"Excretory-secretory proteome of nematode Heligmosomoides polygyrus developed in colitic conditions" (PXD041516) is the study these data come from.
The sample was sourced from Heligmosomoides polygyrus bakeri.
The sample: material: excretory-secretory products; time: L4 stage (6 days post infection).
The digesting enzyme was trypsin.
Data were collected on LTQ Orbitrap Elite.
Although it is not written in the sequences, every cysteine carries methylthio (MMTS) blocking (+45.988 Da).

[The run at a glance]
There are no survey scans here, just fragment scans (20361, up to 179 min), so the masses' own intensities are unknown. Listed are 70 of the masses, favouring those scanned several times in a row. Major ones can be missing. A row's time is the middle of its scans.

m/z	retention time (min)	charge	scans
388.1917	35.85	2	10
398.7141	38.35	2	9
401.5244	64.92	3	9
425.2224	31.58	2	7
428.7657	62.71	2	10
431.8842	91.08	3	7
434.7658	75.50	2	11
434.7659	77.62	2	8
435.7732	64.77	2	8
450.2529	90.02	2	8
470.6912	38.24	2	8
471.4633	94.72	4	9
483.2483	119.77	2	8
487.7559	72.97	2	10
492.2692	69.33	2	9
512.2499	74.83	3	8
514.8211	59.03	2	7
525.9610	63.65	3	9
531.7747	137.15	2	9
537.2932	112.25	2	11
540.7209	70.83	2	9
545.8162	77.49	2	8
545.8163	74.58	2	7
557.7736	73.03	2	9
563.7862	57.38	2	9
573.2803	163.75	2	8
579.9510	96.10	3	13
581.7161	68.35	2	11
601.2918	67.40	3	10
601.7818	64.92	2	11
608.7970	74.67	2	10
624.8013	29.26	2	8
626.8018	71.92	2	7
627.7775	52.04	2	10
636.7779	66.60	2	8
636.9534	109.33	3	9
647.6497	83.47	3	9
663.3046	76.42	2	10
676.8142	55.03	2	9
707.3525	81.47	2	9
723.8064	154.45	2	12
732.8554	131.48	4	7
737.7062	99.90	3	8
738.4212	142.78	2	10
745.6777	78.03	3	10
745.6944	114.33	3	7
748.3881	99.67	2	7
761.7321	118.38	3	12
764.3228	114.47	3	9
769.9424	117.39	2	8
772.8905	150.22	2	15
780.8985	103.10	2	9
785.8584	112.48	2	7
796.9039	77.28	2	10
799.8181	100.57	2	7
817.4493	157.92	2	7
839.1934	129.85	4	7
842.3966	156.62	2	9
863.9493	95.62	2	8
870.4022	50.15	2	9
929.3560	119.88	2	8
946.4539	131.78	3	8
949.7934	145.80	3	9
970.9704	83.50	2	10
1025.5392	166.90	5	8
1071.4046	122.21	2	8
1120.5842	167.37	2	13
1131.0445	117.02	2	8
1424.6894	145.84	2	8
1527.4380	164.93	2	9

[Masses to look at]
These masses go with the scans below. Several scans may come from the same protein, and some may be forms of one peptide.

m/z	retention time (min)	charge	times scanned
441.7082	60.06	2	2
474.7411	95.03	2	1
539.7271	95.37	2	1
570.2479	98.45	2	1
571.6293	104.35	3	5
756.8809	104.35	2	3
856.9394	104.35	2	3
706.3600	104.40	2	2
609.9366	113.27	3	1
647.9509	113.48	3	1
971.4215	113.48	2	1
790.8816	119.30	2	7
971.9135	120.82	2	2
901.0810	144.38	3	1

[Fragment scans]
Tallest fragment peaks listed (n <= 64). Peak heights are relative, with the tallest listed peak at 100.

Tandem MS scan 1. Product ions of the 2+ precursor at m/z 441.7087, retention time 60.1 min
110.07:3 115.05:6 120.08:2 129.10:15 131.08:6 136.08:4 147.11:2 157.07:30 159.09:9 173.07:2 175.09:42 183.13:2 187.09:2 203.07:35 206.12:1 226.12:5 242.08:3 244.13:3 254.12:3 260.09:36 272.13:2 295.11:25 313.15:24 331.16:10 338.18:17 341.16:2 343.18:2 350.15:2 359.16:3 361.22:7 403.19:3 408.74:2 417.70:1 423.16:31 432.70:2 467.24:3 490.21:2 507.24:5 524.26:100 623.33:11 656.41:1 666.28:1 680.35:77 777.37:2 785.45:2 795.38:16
Best hit: SDGVWYR (almost certain, 99%)
Fragment assignments:
136.08,imm. Y
203.07,b2
242.08,b3-H2O
260.09,b3
331.16,a4
338.18,y2
350.15,int(WY)
359.16,b4
432.70,p-H2O++
507.24,y3-NH3
524.26,y3
623.33,y4
680.35,y5
777.37,y6-H2O
795.38,y6

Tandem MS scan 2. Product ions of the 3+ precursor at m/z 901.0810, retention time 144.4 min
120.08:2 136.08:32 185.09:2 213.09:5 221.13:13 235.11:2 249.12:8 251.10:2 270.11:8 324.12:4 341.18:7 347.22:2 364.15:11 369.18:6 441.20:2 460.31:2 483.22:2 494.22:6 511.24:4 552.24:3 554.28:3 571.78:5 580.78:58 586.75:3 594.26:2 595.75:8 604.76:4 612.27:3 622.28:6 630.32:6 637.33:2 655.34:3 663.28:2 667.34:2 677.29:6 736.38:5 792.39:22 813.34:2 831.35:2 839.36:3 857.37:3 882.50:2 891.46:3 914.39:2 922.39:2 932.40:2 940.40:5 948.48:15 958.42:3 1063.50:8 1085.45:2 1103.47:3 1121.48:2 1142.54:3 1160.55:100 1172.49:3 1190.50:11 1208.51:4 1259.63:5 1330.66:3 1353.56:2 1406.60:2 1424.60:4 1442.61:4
Best hit: TFDFTSGTTYSYAVPDGVGLQGICR (almost certain, 99%)
Fragment assignments:
120.08,imm. F
136.08,imm. Y
185.09,int(PD-CO)
213.09,int(PD)
221.13,a2
235.11,int(YA)
249.12,b2
270.11,int(PDG)
364.15,b3
369.18,int(VPDG)
494.22,y4
571.78,y11-H2O++
580.78,y11++
594.26,b5-H2O
612.27,b5
622.28,y5
630.32,y12++
792.39,y7
839.36,b8-H2O
857.37,b8
891.46,y8
940.40,b9-H2O
948.48,y9
958.42,b9
1063.50,y10
1103.47,b10-H2O
1121.48,b10
1142.54,y11-H2O
1160.55,y11
1190.50,b11-H2O
1208.51,b11
1259.63,y12
1330.66,y13
1353.56,b12-H2O
1424.60,b13-H2O
1442.61,b13

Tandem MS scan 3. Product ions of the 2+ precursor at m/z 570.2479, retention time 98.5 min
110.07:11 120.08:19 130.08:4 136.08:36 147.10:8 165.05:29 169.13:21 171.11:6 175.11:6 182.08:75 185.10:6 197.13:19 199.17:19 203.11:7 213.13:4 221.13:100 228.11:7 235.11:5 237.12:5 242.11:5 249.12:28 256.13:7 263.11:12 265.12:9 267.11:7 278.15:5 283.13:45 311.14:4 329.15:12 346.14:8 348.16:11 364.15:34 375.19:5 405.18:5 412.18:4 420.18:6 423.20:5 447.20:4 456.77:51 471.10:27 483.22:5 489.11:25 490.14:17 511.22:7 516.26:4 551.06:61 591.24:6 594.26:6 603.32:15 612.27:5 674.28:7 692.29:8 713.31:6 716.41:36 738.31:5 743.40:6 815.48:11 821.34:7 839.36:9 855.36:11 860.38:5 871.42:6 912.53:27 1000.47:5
Against scan 2, this peptide measures about 1561.74 Da lighter. Shared peaks include scan 2's b2, b3 and b5.
Best hit: TFDFTSGTTY (almost certain, 99%)
Fragment assignments:
120.08,imm. F
136.08,imm. Y
182.08,y1
221.13,a2
249.12,b2
265.12,y2-H2O
283.13,y2
346.14,b3-H2O
364.15,b3
483.22,a4
511.22,b4
594.26,b5-H2O
612.27,b5
738.31,b7-H2O
839.36,b8-H2O

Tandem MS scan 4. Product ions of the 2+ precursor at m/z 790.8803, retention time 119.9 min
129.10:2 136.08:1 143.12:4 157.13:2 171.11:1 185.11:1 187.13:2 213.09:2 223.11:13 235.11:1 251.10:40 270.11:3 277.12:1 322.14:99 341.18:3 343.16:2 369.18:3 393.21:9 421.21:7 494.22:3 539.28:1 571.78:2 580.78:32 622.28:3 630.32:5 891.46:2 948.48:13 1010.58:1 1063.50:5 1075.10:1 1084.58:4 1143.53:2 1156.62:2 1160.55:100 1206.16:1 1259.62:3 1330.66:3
Against scan 2, this peptide measures about 1120.48 Da lighter. Shared peaks include scan 2's y8, y9, y10, y11, y11++, y12, y12++ and y13. Shifted by that mass: scan 2's b13 to 322.14 (b3 here).
Best hit: SYAVPDGVGLQGICR (almost certain, 99%)
Fragment assignments:
136.08,imm. Y
143.12,int(AV-CO)
171.11,int(AV)
213.09,int(PD)
223.11,a2
251.10,b2
322.14,b3
369.18,int(VPDG)
393.21,a4
421.21,b4
494.22,y4
539.28,int(PDGVGL)
571.78,y11-H2O++
580.78,y11++
622.28,y5
630.32,y12++
891.46,y8
948.48,y9
1063.50,y10
1143.53,y11-NH3
1160.55,y11
1259.62,y12
1330.66,y13

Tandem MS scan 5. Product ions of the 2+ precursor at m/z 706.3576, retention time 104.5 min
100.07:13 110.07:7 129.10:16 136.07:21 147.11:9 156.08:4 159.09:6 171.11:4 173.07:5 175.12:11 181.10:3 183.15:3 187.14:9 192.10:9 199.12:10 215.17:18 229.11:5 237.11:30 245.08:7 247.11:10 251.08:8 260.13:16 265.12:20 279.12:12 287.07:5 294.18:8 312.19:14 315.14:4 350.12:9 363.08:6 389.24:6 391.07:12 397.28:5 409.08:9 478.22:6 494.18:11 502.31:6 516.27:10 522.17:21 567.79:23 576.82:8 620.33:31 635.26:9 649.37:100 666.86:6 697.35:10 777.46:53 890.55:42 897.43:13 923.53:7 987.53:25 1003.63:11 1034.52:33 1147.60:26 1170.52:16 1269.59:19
Best hit: GDSCLLKPYLTR (almost certain, 99%)
Fragment assignments:
136.07,imm. Y
175.12,y1
350.12,int(SCL)
389.24,y6++
391.07,b4-H2O
409.08,b4
494.18,a5
502.31,int(LKPY)
522.17,b5
576.82,y9++
620.33,y10++
635.26,b6
649.37,y5
697.35,p-H2O++
777.46,y6
890.55,y7
1003.63,y8

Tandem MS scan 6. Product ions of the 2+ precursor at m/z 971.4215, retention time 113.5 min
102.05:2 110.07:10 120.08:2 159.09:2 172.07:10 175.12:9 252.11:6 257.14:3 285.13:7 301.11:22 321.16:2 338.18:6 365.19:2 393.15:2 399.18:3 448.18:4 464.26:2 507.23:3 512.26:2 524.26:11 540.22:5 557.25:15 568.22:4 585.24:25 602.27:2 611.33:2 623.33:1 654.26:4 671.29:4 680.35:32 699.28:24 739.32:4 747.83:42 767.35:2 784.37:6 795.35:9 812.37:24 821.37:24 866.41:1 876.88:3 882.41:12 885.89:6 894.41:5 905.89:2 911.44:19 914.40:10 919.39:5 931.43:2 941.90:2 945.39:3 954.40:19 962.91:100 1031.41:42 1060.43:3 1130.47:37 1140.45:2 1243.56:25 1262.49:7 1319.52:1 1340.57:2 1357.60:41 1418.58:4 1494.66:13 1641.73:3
Against scan 1, the neutral mass is about 1059.43 Da heavier. Recurring here: scan 1's y2, y3, y4 and y5. Shifted by that mass: scan 1's b2 to 1262.49 (b11 here), b3 to 1319.52 (b12 here), b4 to 1418.58 (b13 here).
Best hit: NGEFHNLVCSDGVWYR (almost certain, 99%)
Fragment assignments:
102.05,imm. E
110.07,imm. H
120.08,imm. F
159.09,imm. W
172.07,b2
175.12,y1
252.11,int(HN)
257.14,int(FH-CO)
285.13,int(FH)
301.11,b3
321.16,y2-NH3
338.18,y2
365.19,int(HNL)
399.18,int(FHN)
448.18,b4
464.26,int(HNLV)
507.23,y3-NH3
512.26,int(FHNL)
524.26,y3
557.25,a5
568.22,b5-NH3
585.24,b5
623.33,y4
671.29,a6
680.35,y5
699.28,b6
739.32,y12-NH3++
747.83,y12++
784.37,a7
812.37,b7
821.37,y13++
876.88,y14-H2O++
882.41,y7
885.89,y14++
894.41,b8-NH3
905.89,y15-NH3++
911.44,b8
914.40,y15++
962.91,p-NH3++
1031.41,y8
1060.43,b9
1130.47,y9
1243.56,y10
1262.49,b11
1319.52,b12
1340.57,y11-NH3
1357.60,y11
1418.58,b13
1494.66,y12
1641.73,y13

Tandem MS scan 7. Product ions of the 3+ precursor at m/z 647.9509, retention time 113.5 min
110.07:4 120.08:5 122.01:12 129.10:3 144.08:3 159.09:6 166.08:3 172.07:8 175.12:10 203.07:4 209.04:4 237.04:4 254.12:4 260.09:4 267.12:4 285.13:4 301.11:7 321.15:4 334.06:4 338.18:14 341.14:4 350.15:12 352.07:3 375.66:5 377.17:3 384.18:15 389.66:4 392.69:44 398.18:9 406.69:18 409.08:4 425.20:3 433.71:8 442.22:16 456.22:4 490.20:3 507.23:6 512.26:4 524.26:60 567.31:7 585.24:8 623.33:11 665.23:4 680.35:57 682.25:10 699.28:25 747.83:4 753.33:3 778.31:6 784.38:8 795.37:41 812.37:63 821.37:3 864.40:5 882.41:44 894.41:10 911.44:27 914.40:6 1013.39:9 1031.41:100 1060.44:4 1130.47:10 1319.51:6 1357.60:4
The same neutral mass as scan 6, in a different charge state and at about the same time. The peaks in common include that scan's y5, y7, y8, y9, y11, y12++, y13++ and y15++.
Best hit: NGEFHNLVCSDGVWYR (almost certain, 99%)
Fragment assignments:
110.07,imm. H
120.08,imm. F
144.08,a2
159.09,imm. W
172.07,b2
175.12,y1
203.07,int(SD)
209.04,int(CS-CO)
237.04,int(CS)
254.12,y3-NH3++
260.09,int(SDG)
301.11,b3
321.15,y2-NH3
338.18,y2
341.14,b6-H2O++
350.15,b6++
398.18,b7-NH3++
406.69,b7++
409.08,int(CSDG)
456.22,b8++
507.23,y3-NH3
512.26,int(FHNL)
524.26,y3
585.24,b5
623.33,y4
680.35,y5
682.25,b6-NH3
699.28,b6
747.83,y12++
784.38,a7
795.37,y6
812.37,b7
821.37,y13++
864.40,y7-H2O
882.41,y7
894.41,b8-NH3
911.44,b8
914.40,y15++
1013.39,y8-H2O
1031.41,y8
1060.44,b9
1130.47,y9
1319.51,b12
1357.60,y11

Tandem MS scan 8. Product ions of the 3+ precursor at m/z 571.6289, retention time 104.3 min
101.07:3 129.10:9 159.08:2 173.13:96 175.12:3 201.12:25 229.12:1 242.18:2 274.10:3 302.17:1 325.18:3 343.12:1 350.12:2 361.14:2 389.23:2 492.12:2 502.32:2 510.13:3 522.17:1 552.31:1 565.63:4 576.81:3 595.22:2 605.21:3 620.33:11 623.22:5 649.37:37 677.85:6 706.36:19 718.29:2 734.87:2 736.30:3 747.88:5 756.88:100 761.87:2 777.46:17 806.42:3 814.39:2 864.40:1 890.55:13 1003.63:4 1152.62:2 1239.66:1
Compared with scan 5, the neutral mass is about 301.16 Da heavier. Shared peaks include that scan's y1, y5, y6, y6++, y7, y8 and y10++.
Best hit: TVTGDSCLLKPYLTR (almost certain, 99%)
Fragment assignments:
159.08,int(TG)
173.13,a2
175.12,y1
201.12,b2
274.10,int(TGD)
302.17,b3
325.18,y5++
350.12,int(SCL)
361.14,int(TGDS)
389.23,y6++
502.32,y8++
552.31,y4
565.63,p-H2O+++
620.33,y10++
649.37,y5
677.85,y11++
706.36,y12++
747.88,y13-H2O++
756.88,y13++
777.46,y6
806.42,y14++
890.55,y7
1003.63,y8
1152.62,y9
1239.66,y10

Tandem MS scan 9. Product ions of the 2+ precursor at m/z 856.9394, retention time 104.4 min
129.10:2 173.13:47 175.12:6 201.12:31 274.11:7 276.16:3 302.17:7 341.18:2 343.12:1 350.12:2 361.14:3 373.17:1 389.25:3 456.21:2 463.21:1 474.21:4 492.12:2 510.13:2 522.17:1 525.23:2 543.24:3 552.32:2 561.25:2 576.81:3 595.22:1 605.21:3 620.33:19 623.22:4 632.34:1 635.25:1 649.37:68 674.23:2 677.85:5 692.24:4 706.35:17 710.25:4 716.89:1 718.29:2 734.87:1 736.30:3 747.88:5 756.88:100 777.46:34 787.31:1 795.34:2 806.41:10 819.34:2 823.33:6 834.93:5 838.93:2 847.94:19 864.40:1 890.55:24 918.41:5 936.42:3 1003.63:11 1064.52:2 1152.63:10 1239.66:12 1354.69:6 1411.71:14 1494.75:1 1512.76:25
Same neutral mass as scan 8, in a different charge state and at about the same time. Shared peaks include that scan's y8, y9, y10, y10++, y11++, y12++, y13++ and y14++.
Best hit: TVTGDSCLLKPYLTR (almost certain, 99%)
Fragment assignments:
173.13,a2
175.12,y1
201.12,b2
276.16,y2
302.17,b3
341.18,b4-H2O
350.12,int(SCL)
361.14,int(TGDS)
373.17,int(VTGD)
389.25,y3
456.21,b5-H2O
463.21,int(SCLL)
543.24,b6-H2O
552.32,y4
561.25,b6
576.81,y9++
620.33,y10++
632.34,y5-NH3
649.37,y5
677.85,y11++
692.24,b7-H2O
706.35,y12++
710.25,b7
747.88,y13-H2O++
756.88,y13++
777.46,y6
795.34,a8
806.41,y14++
823.33,b8
847.94,p-H2O++
890.55,y7
918.41,b9-H2O
936.42,b9
1003.63,y8
1064.52,b10
1152.63,y9
1239.66,y10
1354.69,y11
1411.71,y12
1494.75,y13-H2O
1512.76,y13

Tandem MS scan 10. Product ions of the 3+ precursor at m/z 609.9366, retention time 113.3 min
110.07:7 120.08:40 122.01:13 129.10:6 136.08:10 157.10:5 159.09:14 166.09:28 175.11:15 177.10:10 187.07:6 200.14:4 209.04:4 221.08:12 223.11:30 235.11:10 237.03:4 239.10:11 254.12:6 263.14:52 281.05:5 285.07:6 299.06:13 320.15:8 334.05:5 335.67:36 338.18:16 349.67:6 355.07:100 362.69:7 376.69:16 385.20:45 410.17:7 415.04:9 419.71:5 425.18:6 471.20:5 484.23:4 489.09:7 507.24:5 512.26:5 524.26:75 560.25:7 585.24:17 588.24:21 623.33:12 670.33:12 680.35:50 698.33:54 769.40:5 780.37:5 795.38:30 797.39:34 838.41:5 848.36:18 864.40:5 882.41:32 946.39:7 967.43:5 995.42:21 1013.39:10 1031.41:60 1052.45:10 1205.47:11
Against scan 6, the neutral mass is about 114.04 Da lighter. Recurring here: scan 6's y2, y3, y4, y5, y7 and y8. Moved by the same mass: that scan's b3 to 187.07 (b2 here), b5 to 471.20 (b4 here), b6 to 585.24 (b5 here), b7 to 698.33 (b6 here), b8 to 797.39 (b7 here).
Best hit: GEFHNLVCSDGVWYR (almost certain, 99%)
Fragment assignments:
110.07,imm. H
120.08,imm. F
129.10,int(GV-CO)
136.08,imm. Y
157.10,int(GV)
187.07,b2
209.04,int(CS-CO)
237.03,int(CS)
254.12,y3-NH3++
338.18,y2
349.67,b6++
471.20,b4
507.24,y3-NH3
512.26,int(FHNL)
524.26,y3
585.24,b5
623.33,y4
670.33,a6
680.35,y5
698.33,b6
769.40,a7
780.37,b7-NH3
795.38,y6
797.39,b7
864.40,y7-H2O
882.41,y7
946.39,b8
1013.39,y8-H2O
1031.41,y8
1205.47,b11

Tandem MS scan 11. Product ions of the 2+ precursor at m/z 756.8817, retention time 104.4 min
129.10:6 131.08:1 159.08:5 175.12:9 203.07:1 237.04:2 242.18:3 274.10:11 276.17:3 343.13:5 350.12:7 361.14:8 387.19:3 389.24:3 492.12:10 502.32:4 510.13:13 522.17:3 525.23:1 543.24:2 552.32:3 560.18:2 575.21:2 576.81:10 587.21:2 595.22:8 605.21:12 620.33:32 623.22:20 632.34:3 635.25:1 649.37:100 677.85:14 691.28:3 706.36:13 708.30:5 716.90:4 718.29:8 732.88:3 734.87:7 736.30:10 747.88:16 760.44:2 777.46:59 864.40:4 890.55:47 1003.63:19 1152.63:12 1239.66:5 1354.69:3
Relative to scan 5, the neutral mass is about 101.05 Da heavier. Recurring here: that scan's y5, y6, y7, y8 and y10++. Shifted by that mass: scan 5's b4 to 510.13 (b5 here), b5 to 623.22 (b6 here), b6 to 736.30 (b7 here), y1 to 276.17 (y2 here).
Best hit: TGDSCLLKPYLTR (almost certain, 99%)
Fragment assignments:
131.08,a2
159.08,b2
203.07,int(DS)
237.04,int(SC)
274.10,b3
276.17,y2
343.13,b4-H2O
350.12,int(SCL)
361.14,b4
492.12,b5-H2O
502.32,y8++
510.13,b5
552.32,y4
595.22,a6
605.21,b6-H2O
620.33,y10++
623.22,b6
632.34,y5-NH3
649.37,y5
677.85,y11++
706.36,y12++
708.30,a7
718.29,b7-H2O
736.30,b7
747.88,p-H2O++
760.44,y6-NH3
777.46,y6
864.40,b8
890.55,y7
1003.63,y8
1152.63,y9
1239.66,y10
1354.69,y11

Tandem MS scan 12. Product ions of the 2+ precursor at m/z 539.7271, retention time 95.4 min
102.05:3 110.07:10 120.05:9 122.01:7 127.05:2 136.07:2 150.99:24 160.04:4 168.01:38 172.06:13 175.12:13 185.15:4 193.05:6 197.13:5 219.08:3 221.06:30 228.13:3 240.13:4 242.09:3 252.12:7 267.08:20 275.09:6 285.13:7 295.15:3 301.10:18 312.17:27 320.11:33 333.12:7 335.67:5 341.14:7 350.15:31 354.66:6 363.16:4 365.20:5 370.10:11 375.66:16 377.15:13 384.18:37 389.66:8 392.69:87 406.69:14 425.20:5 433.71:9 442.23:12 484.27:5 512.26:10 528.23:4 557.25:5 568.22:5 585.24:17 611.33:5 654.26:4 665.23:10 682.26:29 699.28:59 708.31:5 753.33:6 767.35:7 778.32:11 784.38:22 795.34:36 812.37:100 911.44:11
Relative to scan 6, this peptide measures about 863.39 Da lighter. Recurring here: scan 6's b5, b6, b7 and b8. Moved by the same mass: that scan's y8 to 168.01 (y1 here), y9 to 267.08 (y2 here).
Best hit: NGEFHNLVC (highly likely, 95%)
Fragment assignments:
102.05,imm. E
110.07,imm. H
168.01,y1
228.13,int(NL)
267.08,y2
341.14,b6-H2O++
350.15,b6++
365.20,int(HNL)
406.69,b7++
512.26,int(FHNL)
557.25,a5
568.22,b5-NH3
585.24,b5
682.26,b6-NH3
699.28,b6
784.38,a7
795.34,b7-NH3
812.37,b7
911.44,b8

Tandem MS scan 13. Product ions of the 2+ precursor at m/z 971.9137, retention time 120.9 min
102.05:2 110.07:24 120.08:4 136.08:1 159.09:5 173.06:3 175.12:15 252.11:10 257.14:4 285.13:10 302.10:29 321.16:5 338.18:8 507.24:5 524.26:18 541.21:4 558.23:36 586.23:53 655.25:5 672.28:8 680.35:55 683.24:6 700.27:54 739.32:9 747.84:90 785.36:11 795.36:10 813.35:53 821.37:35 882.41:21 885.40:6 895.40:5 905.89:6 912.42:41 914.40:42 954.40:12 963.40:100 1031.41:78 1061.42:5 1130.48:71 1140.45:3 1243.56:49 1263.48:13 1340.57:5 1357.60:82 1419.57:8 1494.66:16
Against scan 7, this peptide measures about 0.98 Da heavier. The peaks in common include scan 7's y5, y7, y8, y9, y11, y12++, y13++ and y15++. Shifted by that mass: scan 7's b2 to 173.06, b3 to 302.10, b5 to 586.23, b6 to 700.27, b7 to 813.35.
Best hit: N[Deamidated]GEFHNLVCSDGVWYR (almost certain, 99%)
Fragment assignments:
102.05,imm. E
110.07,imm. H
120.08,imm. F
136.08,imm. Y
159.09,imm. W
173.06,b2
175.12,y1
252.11,int(HN)
257.14,int(FH-CO)
285.13,int(FH)
302.10,b3
321.16,y2-NH3
338.18,y2
507.24,y3-NH3
524.26,y3
558.23,a5
586.23,b5
672.28,a6
680.35,y5
683.24,b6-NH3
700.27,b6
739.32,y12-NH3++
747.84,y12++
785.36,a7
813.35,b7
821.37,y13++
882.41,y7
895.40,b8-NH3
905.89,y15-NH3++
912.42,b8
914.40,y15++
963.40,p-NH3++
1031.41,y8
1061.42,b9
1130.48,y9
1243.56,y10
1263.48,b11
1340.57,y11-NH3
1357.60,y11
1419.57,b13
1494.66,y12

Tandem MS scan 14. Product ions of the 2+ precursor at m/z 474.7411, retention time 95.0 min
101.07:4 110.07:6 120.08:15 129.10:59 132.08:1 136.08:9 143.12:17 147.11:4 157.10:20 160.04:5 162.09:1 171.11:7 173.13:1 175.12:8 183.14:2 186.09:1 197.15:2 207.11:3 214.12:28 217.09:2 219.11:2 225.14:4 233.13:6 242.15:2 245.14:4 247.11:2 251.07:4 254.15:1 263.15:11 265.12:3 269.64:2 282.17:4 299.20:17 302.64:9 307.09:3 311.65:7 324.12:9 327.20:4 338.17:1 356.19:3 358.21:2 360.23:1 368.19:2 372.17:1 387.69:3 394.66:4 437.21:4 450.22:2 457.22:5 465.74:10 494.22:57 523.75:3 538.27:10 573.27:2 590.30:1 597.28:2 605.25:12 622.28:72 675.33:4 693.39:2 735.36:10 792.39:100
Compared with scan 2, this peptide measures about 1752.75 Da lighter. The peaks in common include scan 2's y4, y5 and y7.
Best hit: GVGLQGICR (almost certain, 99%)
Fragment assignments:
101.07,imm. Q
129.10,a2
143.12,int(GL-CO)
157.10,b2
171.11,int(GL)
175.12,y1
186.09,int(QG)
214.12,b3
242.15,int(LQ)
307.09,y2-NH3
324.12,y2
327.20,b4
356.19,int(GLQG)
368.19,y6++
465.74,p-H2O++
494.22,y4
605.25,y5-NH3
622.28,y5
735.36,y6
792.39,y7

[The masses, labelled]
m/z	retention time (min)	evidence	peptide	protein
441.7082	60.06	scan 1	SDGVWYR	Sushi domain-containing protein (A0A183FZB9)
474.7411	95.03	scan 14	GVGLQGICR	Sushi domain-containing protein (A0A183FZB9)
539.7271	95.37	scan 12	NGEFHNLVC	Sushi domain-containing protein (A0A183FZB9)
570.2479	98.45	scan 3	TFDFTSGTTY	Sushi domain-containing protein (A0A183FZB9)
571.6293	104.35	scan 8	TVTGDSCLLKPYLTR	Sushi domain-containing protein (A0A183FZB9)
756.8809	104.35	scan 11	TGDSCLLKPYLTR	Sushi domain-containing protein (A0A183FZB9)
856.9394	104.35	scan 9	TVTGDSCLLKPYLTR	Sushi domain-containing protein (A0A183FZB9)
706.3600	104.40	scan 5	GDSCLLKPYLTR	Sushi domain-containing protein (A0A183FZB9)
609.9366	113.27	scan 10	GEFHNLVCSDGVWYR	Sushi domain-containing protein (A0A183FZB9)
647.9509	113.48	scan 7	NGEFHNLVCSDGVWYR	Sushi domain-containing protein (A0A183FZB9)
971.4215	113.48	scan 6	NGEFHNLVCSDGVWYR	Sushi domain-containing protein (A0A183FZB9)
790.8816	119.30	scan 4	SYAVPDGVGLQGICR	Sushi domain-containing protein (A0A183FZB9)
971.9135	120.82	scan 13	N[Deamidated]GEFHNLVCSDGVWYR	Sushi domain-containing protein (A0A183FZB9)
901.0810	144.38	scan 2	TFDFTSGTTYSYAVPDGVGLQGICR	Sushi domain-containing protein (A0A183FZB9)

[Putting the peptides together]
- Scans 1, 2, 3, 4, 5, 6, 7, 8, 9, 10, 11, 12, 13 and 14: 11 peptides of Sushi domain-containing protein (HPBE_LOCUS14078, A0A183FZB9). These scans cover residues 18-32 and 37-77 of its 91 residues.